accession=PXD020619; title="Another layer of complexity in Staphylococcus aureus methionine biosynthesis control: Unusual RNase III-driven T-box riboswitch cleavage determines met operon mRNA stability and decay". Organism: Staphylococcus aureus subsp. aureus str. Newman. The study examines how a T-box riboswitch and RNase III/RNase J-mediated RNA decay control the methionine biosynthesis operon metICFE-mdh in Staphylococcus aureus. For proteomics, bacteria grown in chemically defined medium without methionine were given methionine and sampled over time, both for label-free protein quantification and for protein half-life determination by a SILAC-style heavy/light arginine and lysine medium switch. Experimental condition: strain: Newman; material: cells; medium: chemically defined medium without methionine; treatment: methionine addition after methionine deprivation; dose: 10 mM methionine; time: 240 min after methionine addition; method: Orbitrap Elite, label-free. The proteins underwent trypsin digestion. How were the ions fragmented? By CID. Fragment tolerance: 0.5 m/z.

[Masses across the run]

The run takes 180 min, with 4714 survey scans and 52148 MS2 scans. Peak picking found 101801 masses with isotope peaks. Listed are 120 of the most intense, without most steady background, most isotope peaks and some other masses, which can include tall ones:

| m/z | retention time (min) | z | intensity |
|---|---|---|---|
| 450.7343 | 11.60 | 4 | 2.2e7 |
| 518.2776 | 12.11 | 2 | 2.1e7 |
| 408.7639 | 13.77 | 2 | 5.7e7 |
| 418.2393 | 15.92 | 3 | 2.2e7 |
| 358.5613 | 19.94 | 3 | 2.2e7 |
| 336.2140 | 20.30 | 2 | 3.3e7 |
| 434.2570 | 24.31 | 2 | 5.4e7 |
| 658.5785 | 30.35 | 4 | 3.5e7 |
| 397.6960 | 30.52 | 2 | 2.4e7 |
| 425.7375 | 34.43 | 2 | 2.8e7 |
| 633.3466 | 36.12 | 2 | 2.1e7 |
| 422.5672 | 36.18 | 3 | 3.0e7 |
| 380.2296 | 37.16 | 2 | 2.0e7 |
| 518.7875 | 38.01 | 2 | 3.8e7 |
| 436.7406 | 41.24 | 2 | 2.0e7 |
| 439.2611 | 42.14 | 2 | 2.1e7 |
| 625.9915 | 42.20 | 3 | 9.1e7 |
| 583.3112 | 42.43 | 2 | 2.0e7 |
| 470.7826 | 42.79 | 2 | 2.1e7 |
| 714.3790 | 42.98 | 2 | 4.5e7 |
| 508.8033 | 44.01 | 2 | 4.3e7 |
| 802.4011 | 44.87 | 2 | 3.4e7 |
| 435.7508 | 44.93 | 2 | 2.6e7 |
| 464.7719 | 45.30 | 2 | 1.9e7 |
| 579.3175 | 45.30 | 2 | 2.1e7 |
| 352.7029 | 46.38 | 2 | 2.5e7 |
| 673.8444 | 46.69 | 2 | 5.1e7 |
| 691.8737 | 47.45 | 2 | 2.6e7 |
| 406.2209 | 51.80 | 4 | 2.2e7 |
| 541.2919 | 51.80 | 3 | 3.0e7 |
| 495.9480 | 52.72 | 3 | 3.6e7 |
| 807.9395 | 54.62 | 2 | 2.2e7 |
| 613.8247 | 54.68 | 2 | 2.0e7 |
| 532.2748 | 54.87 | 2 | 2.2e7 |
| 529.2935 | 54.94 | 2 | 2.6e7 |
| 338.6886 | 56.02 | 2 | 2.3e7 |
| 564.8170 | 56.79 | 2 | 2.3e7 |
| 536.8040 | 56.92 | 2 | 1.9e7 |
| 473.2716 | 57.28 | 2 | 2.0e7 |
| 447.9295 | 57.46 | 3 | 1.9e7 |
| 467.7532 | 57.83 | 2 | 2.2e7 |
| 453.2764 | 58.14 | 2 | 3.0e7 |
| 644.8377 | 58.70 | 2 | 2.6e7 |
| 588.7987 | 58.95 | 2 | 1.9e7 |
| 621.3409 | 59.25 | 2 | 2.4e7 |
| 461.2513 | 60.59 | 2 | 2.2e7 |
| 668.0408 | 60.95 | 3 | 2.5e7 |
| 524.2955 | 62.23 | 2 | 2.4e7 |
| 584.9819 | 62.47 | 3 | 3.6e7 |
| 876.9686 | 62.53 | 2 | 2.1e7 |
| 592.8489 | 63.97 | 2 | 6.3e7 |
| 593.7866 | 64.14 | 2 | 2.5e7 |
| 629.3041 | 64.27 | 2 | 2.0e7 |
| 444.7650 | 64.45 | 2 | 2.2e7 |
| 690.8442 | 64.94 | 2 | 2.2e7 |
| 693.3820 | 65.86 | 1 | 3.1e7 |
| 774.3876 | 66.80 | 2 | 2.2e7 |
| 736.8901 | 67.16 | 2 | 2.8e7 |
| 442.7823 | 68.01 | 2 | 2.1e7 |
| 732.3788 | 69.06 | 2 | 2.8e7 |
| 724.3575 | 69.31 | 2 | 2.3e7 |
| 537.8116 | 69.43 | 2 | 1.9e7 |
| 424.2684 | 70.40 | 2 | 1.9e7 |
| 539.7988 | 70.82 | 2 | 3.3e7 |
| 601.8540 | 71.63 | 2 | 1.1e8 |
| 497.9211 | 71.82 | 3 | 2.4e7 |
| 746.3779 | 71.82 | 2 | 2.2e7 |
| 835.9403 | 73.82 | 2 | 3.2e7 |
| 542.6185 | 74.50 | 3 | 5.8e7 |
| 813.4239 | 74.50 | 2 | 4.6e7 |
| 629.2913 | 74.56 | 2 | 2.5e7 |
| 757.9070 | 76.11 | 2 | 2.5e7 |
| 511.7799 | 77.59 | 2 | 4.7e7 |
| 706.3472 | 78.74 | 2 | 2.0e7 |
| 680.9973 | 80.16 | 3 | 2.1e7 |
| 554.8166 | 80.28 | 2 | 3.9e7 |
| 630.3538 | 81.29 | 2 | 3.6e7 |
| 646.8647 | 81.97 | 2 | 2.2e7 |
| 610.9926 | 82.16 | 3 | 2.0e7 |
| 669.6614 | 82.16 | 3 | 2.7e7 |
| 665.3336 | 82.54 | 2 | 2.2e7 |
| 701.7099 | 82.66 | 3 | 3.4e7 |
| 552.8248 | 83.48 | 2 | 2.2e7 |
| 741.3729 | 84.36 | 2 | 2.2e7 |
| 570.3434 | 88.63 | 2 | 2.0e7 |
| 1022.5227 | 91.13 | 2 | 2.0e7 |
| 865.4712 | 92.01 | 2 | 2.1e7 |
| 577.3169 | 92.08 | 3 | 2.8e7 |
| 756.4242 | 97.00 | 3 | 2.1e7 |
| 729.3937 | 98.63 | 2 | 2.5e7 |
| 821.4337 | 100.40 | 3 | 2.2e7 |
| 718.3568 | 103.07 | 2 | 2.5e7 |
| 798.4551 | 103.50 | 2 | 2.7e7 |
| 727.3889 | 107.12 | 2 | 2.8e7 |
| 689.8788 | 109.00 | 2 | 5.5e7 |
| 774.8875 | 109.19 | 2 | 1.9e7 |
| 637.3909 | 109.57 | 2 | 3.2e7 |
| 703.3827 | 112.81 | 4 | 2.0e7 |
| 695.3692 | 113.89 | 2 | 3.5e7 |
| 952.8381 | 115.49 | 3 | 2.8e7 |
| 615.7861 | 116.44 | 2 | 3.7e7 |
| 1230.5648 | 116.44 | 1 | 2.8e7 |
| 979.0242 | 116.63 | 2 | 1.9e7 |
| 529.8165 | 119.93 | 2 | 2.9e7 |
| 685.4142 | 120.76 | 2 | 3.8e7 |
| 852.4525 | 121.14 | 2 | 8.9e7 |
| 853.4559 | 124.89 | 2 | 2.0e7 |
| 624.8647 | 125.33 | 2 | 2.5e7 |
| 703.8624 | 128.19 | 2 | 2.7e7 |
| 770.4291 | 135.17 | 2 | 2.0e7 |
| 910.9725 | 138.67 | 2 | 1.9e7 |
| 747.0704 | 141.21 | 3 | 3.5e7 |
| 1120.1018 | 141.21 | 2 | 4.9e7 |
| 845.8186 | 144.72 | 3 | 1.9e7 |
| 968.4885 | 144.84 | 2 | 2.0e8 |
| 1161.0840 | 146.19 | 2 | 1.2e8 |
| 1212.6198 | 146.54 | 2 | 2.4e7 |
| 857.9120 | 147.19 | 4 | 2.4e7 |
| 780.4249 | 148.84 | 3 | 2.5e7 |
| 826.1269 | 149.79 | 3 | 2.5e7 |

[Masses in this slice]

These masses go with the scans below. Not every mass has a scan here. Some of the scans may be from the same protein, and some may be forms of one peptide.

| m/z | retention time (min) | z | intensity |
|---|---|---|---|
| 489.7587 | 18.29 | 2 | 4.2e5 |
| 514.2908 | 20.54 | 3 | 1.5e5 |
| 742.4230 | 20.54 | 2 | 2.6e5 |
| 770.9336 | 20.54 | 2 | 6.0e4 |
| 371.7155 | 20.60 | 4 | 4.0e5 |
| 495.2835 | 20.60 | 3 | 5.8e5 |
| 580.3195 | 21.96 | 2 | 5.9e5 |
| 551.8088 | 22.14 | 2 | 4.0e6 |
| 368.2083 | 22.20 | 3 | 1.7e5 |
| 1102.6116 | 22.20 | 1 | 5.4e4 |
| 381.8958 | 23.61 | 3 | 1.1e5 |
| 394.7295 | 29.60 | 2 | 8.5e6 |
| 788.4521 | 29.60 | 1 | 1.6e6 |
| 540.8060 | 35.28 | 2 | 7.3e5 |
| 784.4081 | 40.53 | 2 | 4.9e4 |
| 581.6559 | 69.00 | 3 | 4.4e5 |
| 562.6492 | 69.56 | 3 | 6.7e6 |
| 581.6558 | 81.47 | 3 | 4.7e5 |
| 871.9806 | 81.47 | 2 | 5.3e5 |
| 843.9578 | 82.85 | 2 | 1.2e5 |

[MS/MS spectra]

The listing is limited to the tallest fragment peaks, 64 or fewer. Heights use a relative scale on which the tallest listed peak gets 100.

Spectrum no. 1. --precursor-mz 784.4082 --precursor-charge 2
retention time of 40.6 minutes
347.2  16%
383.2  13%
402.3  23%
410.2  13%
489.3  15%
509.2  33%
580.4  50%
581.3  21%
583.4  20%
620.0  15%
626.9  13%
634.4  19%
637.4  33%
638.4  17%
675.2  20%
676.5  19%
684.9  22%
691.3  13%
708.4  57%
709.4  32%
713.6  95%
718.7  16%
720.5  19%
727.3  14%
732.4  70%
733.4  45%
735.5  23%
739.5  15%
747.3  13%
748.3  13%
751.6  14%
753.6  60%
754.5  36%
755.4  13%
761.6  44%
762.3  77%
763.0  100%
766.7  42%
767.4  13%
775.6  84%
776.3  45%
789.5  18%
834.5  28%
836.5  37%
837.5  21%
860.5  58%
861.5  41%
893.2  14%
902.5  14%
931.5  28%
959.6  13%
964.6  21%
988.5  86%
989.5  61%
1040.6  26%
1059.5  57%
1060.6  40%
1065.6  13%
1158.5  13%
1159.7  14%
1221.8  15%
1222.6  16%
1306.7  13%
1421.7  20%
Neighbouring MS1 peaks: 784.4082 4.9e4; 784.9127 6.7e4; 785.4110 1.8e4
Peaks accounted for:
347.2,y3
489.3,y5
732.4,y8
789.5,y9
860.5,y10
931.5,y11
988.5,y12
1059.5,y13
1158.5,y14
713.6,y17++
410.2,b5
509.2,b6
580.4,b7
637.4,b8
708.4,b9
836.5,b11
964.6,b13
1221.8,b16
1421.7,b18
775.6,precursor-H2O++
581.3,b7 iso1
638.4,b8 iso1
709.4,b9 iso1
837.5,b11 iso1
861.5,y10 iso1
989.5,y12 iso1
1060.6,y13 iso1
Candidate: AAPVAVAGAAGGADAAAEK
Estimated probability: 0.99
Competing matches: none close

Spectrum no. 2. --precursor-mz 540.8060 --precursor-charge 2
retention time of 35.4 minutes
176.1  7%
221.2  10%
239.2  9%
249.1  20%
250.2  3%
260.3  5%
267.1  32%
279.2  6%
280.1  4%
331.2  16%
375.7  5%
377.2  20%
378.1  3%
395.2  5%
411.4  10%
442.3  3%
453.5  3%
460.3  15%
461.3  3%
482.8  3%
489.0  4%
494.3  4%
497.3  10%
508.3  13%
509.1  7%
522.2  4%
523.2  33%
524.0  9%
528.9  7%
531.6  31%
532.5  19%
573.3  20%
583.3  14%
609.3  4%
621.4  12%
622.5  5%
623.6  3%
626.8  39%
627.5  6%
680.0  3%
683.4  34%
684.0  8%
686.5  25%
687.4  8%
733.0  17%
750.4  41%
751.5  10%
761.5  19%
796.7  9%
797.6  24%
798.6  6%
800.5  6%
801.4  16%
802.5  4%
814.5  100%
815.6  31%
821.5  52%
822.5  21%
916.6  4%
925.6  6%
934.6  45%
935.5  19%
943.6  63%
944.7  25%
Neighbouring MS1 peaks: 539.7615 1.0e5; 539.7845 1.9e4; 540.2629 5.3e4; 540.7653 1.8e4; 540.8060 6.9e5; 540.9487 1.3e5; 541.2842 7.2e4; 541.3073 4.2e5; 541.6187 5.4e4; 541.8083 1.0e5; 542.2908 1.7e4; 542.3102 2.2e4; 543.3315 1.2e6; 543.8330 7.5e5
Peaks accounted for:
260.3,y2
331.2,y3
460.3,y4
573.3,y5
686.5,y6
814.5,y7
943.6,y8
267.1,b2
395.2,b3
508.3,b4
621.4,b5
750.4,b6
821.5,b7
411.4,b7++
934.6,b8
442.3,y4-H2O
925.6,y8-H2O
249.1,b2-H2O
377.2,b3-H2O
916.6,b8-H2O
239.2,a2
531.6,precursor-H2O++
461.3,y4 iso1
622.5,b5 iso1
687.4,y6 iso1
751.5,b6 iso1
815.6,y7 iso1
822.5,b7 iso1
935.5,b8 iso1
944.7,y8 iso1
Candidate: HEQIIEAIK
Estimated probability: 0.99
Competing matches: none close

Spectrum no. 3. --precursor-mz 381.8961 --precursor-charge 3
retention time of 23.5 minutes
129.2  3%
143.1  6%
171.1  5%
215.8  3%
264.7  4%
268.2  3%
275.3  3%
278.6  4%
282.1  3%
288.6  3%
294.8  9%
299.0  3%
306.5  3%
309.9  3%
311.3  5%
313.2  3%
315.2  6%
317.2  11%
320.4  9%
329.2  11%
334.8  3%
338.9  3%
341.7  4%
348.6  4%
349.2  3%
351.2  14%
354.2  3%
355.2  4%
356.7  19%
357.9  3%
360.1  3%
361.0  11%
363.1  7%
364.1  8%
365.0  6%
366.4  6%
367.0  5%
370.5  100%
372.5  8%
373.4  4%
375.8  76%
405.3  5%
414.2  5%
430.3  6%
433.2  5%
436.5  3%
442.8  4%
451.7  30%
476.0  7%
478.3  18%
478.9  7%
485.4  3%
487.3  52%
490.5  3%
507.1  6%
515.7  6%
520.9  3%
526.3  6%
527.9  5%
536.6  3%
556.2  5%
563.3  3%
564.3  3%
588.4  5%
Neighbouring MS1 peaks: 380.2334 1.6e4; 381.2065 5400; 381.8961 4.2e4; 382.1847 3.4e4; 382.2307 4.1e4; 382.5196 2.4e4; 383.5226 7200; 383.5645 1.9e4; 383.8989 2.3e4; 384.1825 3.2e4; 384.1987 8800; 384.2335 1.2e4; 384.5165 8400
Peaks accounted for:
317.2,y3
430.3,y4
588.4,y6
294.8,y6++
171.1,b2
485.4,b4
329.2,b6++
478.3,y9-H2O++
320.4,b6-H2O++
487.3,y5 or y9++
375.8,precursor-H2O+++
Candidate: AVK(cam)EATGLGLK
Estimated probability: 0.40
Competing matches: AVKE(cam)ATGLGLK (0.35); anything else (0.25)
These differ only in where the modification sits.

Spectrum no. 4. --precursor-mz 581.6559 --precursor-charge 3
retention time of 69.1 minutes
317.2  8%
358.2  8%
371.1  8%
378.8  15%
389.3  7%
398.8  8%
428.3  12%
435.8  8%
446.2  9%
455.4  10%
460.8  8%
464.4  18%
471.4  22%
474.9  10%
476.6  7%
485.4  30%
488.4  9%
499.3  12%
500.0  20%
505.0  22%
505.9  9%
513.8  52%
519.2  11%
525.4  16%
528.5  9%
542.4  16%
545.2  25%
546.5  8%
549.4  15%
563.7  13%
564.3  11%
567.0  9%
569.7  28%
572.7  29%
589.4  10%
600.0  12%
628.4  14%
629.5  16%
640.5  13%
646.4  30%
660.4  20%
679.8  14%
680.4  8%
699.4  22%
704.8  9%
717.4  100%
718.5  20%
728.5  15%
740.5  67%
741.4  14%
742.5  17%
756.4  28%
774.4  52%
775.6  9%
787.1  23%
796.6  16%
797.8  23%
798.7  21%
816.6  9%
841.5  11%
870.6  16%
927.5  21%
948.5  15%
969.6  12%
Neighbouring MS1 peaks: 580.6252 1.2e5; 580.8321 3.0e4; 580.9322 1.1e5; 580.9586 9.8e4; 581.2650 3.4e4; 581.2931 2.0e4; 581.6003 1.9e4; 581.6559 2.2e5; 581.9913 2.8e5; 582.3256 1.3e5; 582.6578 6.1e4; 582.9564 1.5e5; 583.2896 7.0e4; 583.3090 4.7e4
Peaks accounted for:
446.2,y3
545.2,y4
646.4,y5
717.4,y6
774.4,y7
499.3,b4
435.8,b7++
969.6,b8
485.4,b8++
513.8,b9++
549.4,b10++
600.0,b11++
476.6,b8-H2O++
371.1,b3 or b6++
742.5,b13++ or y13-H2O++
718.5,y6 iso1
775.6,y7 iso1
Candidate: LKEQLEEVGATVE(cam)IK
Estimated probability: 0.30
Competing matches: LKEQLEEVGATVE(cam)LK (0.30); LKEQLEEVGATVEIK(cam) (0.05); anything else (0.35)

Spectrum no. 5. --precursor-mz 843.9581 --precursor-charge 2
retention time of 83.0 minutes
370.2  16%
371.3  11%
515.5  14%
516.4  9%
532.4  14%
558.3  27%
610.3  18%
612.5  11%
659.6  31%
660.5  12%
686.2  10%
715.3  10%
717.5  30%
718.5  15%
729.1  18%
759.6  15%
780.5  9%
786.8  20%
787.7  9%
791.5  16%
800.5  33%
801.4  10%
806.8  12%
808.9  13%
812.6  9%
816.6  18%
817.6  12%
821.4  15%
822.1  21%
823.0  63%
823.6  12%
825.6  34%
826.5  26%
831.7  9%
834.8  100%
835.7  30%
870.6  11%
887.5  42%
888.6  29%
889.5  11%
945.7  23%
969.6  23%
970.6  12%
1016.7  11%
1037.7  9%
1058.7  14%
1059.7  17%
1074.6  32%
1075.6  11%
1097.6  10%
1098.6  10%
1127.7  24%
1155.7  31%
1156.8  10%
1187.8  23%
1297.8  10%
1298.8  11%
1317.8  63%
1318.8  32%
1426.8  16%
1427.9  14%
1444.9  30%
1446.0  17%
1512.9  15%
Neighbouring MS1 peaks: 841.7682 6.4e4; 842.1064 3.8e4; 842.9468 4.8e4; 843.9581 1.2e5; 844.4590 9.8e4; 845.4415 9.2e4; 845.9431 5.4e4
Peaks accounted for:
660.5,y6
717.5,y7
816.6,y8
945.7,y9
1074.6,y10
1187.8,y11
1444.9,y13
612.5,b5
870.6,b7
969.6,b8
1097.6,b10
1297.8,b12
1426.8,b13
1298.8,y12-NH3
834.8,precursor-H2O++
718.5,y7 iso1
817.6,y8 iso1
970.6,b8 iso1
1075.6,y10 iso1
1427.9,b13 iso1
1446.0,y13 iso1
Candidate: LKEQLEEVGATVEIK selected as M+1
Estimated probability: 0.90
Competing matches: none close

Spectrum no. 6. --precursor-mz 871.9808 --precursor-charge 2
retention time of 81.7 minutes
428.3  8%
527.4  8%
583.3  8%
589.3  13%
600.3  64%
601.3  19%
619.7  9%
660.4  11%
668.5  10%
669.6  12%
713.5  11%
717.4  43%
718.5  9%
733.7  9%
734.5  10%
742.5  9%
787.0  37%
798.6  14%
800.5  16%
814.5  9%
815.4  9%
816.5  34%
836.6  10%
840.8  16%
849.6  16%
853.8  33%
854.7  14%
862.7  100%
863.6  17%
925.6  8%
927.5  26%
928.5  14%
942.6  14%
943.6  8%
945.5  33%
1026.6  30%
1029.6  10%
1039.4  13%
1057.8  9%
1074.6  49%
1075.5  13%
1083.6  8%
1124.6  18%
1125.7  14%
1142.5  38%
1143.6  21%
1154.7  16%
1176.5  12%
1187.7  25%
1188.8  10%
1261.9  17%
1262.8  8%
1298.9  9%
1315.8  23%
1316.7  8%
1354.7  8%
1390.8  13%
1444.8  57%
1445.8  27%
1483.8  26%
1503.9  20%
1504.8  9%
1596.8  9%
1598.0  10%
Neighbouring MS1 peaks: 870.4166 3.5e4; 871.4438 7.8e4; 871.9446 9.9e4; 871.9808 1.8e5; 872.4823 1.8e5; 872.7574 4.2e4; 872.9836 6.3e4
Peaks accounted for:
589.3,y5
660.4,y6
717.4,y7
816.5,y8
945.5,y9
1074.6,y10
1187.7,y11
1315.8,y12
1444.8,y13
787.0,y14++
428.3,b3
798.6,b6
927.5,b7
1026.6,b8
1083.6,b9
1154.7,b10
1354.7,b12
1483.8,b13
742.5,b13++
1596.8,b14
862.7,precursor-H2O++
718.5,y7 iso1
1075.5,y10 iso1
1188.8,y11 iso1
1316.7,y12 iso1
1445.8,y13 iso1
1598.0,b14 iso1
Candidate: (cam)-LKEQLEEVGATVEIK
Estimated probability: 0.30
Competing matches: (cam)-LKEQLEEVGATVELK (0.30); LK(cam)EQLEEVGATVEIK (0.10); anything else (0.30)

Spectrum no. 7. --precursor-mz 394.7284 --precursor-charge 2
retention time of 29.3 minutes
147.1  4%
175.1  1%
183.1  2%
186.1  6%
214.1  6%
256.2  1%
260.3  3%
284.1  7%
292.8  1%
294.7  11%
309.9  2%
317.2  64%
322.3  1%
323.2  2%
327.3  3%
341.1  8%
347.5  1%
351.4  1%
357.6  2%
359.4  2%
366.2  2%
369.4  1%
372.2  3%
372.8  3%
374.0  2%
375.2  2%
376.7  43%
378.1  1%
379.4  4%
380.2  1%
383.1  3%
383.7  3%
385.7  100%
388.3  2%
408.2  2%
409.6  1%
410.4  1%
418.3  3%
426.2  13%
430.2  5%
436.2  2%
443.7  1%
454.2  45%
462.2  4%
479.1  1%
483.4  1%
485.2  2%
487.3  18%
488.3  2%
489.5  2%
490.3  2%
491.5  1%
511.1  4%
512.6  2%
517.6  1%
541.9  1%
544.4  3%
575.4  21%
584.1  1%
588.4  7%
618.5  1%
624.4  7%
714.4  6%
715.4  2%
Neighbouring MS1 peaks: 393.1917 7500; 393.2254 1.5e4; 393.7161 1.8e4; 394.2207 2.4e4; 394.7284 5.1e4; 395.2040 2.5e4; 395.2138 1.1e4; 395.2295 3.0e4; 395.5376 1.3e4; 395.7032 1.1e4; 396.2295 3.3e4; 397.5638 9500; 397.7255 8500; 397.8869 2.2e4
Peaks accounted for:
147.1,y1
260.3,y2
317.2,y3
430.2,y4
487.3,y5
588.4,y6
294.7,y6++
183.1,b2-H2O
284.1,b3-H2O
341.1,b4-H2O
454.2,b5-H2O
511.1,b6-H2O
624.4,b7-H2O
385.7,precursor-H2O++
488.3,y5 iso1
Candidate: EATGLGLK
Estimated probability: 0.95
Competing matches: none close

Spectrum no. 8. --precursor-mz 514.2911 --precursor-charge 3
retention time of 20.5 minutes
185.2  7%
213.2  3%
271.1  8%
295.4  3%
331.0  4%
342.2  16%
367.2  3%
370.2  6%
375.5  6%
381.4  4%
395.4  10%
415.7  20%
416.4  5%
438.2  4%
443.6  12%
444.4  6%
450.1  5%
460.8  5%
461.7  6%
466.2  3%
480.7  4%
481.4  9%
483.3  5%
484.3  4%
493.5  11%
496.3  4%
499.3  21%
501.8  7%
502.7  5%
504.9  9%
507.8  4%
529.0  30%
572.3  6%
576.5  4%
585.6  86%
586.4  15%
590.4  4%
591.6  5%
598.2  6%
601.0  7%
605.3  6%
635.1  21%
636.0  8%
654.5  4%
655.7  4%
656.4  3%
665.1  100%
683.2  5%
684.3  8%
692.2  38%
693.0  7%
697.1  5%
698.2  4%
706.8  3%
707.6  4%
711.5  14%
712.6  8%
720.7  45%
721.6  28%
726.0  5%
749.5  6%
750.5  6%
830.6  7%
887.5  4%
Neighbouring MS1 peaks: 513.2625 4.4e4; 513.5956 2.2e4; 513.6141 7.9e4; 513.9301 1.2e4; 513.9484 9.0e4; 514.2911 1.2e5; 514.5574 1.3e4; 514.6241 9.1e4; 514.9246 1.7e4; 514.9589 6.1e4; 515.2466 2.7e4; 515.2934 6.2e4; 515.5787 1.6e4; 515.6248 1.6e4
Peaks accounted for:
605.3,y5
367.2,y6++
830.6,y7
415.7,y7++
507.8,y9++
572.3,y10++
665.1,y11++
443.6,y11+++
481.4,y12+++
213.2,b2
711.5,b6
185.2,a2
712.6,b6 iso1
Candidate: VIK(cam)EALPKEEAEK
Estimated probability: 0.60
Competing matches: VIKE(cam)ALPKEEAEK (0.10); anything else (0.30)
These differ only in where the modification sits.

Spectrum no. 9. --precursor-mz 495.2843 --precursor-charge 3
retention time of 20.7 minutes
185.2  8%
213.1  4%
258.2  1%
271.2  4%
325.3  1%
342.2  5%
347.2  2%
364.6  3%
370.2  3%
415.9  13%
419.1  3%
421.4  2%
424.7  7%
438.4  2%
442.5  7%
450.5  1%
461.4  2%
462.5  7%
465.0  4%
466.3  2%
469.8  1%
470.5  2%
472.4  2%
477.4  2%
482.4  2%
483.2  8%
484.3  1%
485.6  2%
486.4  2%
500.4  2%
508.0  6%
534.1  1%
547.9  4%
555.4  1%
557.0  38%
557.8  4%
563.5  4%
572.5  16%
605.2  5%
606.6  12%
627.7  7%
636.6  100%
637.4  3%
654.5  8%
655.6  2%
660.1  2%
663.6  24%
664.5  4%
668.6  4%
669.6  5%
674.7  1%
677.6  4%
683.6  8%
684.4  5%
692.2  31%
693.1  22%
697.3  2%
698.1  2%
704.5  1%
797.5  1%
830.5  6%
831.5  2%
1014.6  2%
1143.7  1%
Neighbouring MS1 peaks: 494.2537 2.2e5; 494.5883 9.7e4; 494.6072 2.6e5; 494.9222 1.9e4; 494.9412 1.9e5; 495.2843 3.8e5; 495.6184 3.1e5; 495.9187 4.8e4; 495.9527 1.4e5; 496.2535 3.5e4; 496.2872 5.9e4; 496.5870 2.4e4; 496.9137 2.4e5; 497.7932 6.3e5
Peaks accounted for:
830.5,y7
415.9,y7++
1014.6,y9
508.0,y9++
572.5,y10++
636.6,y11++
213.1,b2
654.5,b6
669.6,b12++
185.2,a2
655.6,b6 iso1
831.5,y7 iso1
Candidate: VIKEALPKEEAEK
Estimated probability: 0.99
Competing matches: none close

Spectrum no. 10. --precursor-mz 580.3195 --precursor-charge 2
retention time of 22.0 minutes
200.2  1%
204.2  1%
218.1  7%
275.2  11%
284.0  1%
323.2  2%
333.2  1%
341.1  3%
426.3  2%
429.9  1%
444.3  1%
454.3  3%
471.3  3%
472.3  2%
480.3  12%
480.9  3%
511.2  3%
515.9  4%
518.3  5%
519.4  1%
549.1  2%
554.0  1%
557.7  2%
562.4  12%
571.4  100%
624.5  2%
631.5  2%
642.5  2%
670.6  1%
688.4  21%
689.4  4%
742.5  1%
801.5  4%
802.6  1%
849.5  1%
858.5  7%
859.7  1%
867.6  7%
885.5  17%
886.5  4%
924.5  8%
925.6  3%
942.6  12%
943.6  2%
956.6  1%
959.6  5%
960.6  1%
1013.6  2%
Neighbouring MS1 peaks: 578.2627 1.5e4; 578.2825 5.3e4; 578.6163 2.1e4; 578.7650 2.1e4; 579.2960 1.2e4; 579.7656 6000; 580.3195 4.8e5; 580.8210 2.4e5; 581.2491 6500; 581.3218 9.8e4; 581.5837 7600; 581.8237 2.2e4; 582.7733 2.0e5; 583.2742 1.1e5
Peaks accounted for: none
Candidate: unknown

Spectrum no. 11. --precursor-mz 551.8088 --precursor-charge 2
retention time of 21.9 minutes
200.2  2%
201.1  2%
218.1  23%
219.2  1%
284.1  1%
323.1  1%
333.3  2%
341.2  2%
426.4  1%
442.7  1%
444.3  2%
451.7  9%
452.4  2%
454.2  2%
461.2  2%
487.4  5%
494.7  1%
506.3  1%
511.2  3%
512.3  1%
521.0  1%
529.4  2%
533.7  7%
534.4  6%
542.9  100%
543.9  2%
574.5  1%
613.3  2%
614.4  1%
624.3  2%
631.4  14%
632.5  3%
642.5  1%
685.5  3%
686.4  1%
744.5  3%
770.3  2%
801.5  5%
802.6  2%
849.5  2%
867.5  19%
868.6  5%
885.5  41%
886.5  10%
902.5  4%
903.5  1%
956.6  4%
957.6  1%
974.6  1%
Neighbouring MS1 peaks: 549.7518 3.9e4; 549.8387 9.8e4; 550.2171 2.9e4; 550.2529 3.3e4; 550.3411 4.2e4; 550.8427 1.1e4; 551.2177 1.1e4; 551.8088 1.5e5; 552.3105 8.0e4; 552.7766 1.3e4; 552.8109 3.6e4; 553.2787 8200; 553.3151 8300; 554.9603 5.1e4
Relative to scan 7, this peptide measures about 314.16 Da heavier. Shifted by that mass: that scan's y1 to 461.2 (y4 here), y3 to 631.4 (y6 here), y4 to 744.5 (y7 here), y5 to 801.5 (y8 here), y6 to 902.5 (y9 here).
Peaks accounted for:
218.1,y2
461.2,y4
631.4,y6
744.5,y7
801.5,y8
902.5,y9
451.7,y9++
487.4,y10++
885.5,b9
613.3,y6-H2O
341.2,b4-H2O
511.2,b6-H2O
624.3,b7-H2O
867.5,b9-H2O
542.9,precursor-H2O++
512.3,b6-H2O iso1
632.5,y6 iso1
802.6,y8 iso1
886.5,b9 iso1
903.5,y9 iso1
Candidate: EATGLGLKDAK
Estimated probability: 0.99
Competing matches: none close

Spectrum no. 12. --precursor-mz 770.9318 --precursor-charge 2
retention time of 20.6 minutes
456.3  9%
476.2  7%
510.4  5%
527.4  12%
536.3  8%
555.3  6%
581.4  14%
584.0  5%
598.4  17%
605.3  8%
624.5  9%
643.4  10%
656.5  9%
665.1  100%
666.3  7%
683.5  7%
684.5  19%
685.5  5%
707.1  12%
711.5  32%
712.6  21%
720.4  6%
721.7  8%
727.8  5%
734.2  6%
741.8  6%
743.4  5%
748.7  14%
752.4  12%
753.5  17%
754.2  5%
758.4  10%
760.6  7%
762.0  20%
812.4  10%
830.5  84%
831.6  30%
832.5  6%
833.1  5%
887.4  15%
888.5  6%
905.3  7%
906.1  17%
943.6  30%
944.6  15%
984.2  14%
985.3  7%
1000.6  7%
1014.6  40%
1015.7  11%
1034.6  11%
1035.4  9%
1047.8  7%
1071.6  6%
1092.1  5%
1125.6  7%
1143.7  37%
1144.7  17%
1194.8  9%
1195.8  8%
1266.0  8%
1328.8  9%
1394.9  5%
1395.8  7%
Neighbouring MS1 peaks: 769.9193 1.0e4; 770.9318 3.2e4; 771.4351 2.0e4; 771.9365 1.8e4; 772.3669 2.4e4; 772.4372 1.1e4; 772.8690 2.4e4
Against scan 9, the neutral mass is about 57.02 Da heavier. The peaks in common include that scan's y7 and y9. Moved by the same mass, divided by the ion's charge: that scan's b6 to 711.5, y11++ to 665.1.
Peaks accounted for:
476.2,y4
605.3,y5
830.5,y7
943.6,y8
1014.6,y9
1143.7,y10
1328.8,y11
665.1,y11++
721.7,y12++
527.4,b4
598.4,b5
711.5,b6
1194.8,b10
1394.9,b12
812.4,y7-H2O
1125.6,y10-H2O
510.4,b4-NH3
581.4,b5-NH3
1047.8,b9-H2O
683.5,a6
762.0,precursor-H2O++
831.6,y7 iso1
944.6,y8 iso1
1015.7,y9 iso1
1144.7,y10 iso1
1195.8,b10 iso1
Candidate: VIK(cam)EALPKEEAEK
Estimated probability: 0.75
Competing matches: anything else (0.25)

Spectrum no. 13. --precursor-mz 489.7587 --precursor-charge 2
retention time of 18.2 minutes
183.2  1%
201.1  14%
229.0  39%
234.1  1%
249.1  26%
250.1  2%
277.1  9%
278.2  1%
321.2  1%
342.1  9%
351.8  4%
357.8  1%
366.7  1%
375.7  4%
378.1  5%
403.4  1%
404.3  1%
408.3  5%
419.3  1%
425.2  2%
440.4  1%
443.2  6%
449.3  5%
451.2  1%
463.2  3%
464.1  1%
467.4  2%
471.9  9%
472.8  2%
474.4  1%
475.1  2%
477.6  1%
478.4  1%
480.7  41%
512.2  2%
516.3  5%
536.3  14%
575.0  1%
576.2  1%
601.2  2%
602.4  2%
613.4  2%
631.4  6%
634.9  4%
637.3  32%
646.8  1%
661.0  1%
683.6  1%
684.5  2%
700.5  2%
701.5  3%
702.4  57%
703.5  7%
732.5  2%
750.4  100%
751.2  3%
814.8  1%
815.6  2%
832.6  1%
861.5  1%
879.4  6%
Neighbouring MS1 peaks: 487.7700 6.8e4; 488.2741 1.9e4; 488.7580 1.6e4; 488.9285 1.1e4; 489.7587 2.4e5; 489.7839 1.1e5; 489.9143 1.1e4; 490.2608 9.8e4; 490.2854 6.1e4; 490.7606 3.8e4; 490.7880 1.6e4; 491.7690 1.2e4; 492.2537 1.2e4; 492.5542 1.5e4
Peaks accounted for:
378.1,y4
449.3,y5
536.3,y6
637.3,y7
750.4,y8
375.7,y8++
879.4,y9
229.0,b2
342.1,b3
443.2,b4
601.2,b6
732.5,y8-H2O
201.1,a2
480.7,precursor-H2O++
Candidate: VELTSAGSSK
Estimated probability: 0.99
Competing matches: none close

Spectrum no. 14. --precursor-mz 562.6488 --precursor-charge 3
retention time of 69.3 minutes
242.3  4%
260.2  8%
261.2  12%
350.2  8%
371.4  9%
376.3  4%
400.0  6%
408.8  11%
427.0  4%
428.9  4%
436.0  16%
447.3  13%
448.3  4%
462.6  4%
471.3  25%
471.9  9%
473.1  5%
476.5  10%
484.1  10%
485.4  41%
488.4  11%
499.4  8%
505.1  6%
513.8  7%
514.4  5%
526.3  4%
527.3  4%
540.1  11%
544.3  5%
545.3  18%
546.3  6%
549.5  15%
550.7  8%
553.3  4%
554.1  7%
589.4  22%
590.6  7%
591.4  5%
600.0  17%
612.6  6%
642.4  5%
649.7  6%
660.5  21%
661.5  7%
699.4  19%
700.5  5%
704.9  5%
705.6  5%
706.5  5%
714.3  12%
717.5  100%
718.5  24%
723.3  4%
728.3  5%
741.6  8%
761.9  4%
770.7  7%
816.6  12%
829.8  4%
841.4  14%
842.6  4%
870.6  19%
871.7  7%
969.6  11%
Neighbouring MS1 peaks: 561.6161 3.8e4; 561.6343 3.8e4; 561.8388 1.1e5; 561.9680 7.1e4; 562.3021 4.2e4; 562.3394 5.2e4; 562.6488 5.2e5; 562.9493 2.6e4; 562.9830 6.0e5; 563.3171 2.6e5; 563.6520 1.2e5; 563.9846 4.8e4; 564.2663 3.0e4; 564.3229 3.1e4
Peaks accounted for:
260.2,y2
488.4,y4
589.4,y5
660.5,y6
717.5,y7
816.6,y8
408.8,y8++
499.4,b4
612.6,b5
741.6,b6
870.6,b7
436.0,b7++
969.6,b8
485.4,b8++
549.5,b10++
600.0,b11++
770.7,b14++
476.5,b8-H2O++
714.3,b13++ or y13-H2O++
661.5,y6 iso1
718.5,y7 iso1
871.7,b7 iso1
Candidate: LKEQLEEVGATVEIK
Estimated probability: 0.50
Competing matches: LKEQLEEVGATVELK (0.50)
These differ only by I and L, which have the same mass.

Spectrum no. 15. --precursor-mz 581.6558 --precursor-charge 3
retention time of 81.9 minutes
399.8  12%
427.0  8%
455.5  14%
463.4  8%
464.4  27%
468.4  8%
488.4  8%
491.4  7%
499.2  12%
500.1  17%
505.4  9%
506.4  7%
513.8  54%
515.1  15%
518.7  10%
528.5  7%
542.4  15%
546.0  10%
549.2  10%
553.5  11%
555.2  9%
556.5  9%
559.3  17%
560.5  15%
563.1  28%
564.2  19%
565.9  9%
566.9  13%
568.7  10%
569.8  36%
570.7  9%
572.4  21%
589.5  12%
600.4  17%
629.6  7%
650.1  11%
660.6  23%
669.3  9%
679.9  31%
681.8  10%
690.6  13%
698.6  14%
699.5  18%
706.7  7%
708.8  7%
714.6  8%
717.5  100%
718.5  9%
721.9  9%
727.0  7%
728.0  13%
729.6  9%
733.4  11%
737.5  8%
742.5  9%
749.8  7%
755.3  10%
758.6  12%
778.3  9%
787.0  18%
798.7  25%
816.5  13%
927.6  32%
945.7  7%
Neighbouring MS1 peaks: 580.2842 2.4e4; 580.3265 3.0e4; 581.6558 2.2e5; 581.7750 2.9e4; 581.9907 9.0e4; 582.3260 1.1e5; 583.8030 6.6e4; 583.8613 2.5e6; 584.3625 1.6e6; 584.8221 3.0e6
Peaks accounted for:
488.4,y4
589.5,y5
660.6,y6
717.5,y7
816.5,y8
945.7,y9
787.0,y14++
556.5,b4
927.6,b7
513.8,b8++
542.4,b9++
742.5,b13++
464.4,b7++ or y9-H2O++
718.5,y7 iso1
Candidate: (cam)-LKEQLEEVGATVEIK
Estimated probability: 0.30
Competing matches: (cam)-LKEQLEEVGATVELK (0.30); anything else (0.40)
These differ only by I and L, which have the same mass.

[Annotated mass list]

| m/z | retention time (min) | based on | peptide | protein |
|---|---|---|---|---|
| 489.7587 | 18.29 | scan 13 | VELTSAGSSK | rplL |
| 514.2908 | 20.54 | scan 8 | VIK(cam)EALPKEEAEK (uncertain) | rplL, if the peptide is right |
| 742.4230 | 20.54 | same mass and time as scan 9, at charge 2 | VIKEALPKEEAEK | rplL |
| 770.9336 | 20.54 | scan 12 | VIK(cam)EALPKEEAEK (uncertain) | rplL, if the peptide is right |
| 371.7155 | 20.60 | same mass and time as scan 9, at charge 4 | VIKEALPKEEAEK | rplL |
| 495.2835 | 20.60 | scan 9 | VIKEALPKEEAEK | rplL |
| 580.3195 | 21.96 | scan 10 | unknown | - |
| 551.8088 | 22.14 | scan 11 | EATGLGLKDAK | rplL |
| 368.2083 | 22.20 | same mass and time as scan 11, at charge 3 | EATGLGLKDAK | rplL |
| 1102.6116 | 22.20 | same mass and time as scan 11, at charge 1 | EATGLGLKDAK | rplL |
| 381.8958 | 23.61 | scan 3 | AVK(cam)EATGLGLK (only a guess) | rplL, if the peptide is right |
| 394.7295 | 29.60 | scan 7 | EATGLGLK | rplL |
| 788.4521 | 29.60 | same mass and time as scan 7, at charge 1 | EATGLGLK | rplL |
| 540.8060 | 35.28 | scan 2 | HEQIIEAIK | rplL |
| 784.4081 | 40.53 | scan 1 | AAPVAVAGAAGGADAAAEK | rplL |
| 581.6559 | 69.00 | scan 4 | LKEQLEEVGATVE(cam)IK (only a guess) | rplL, if the peptide is right |
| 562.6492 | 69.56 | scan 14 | LKEQLEEVGATVEIK (I or L uncertain) | rplL |
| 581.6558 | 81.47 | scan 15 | (cam)-LKEQLEEVGATVEIK (only a guess) | rplL, if the peptide is right |
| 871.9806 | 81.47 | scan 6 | (cam)-LKEQLEEVGATVEIK (only a guess) | rplL, if the peptide is right |
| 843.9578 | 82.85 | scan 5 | LKEQLEEVGATVEIK selected as M+1 | rplL |

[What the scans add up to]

- Scans 1, 2, 5, 7, 9, 11, 13 and 14: 7 peptides of Large ribosomal subunit protein bL12 (rplL, A6QEJ2). These scans cover residues 4-12, 35-53, 58-67, 76-86 and 95-122 of its 122 residues. Scans 3, 4, 6, 8, 12 and 15 may belong here too.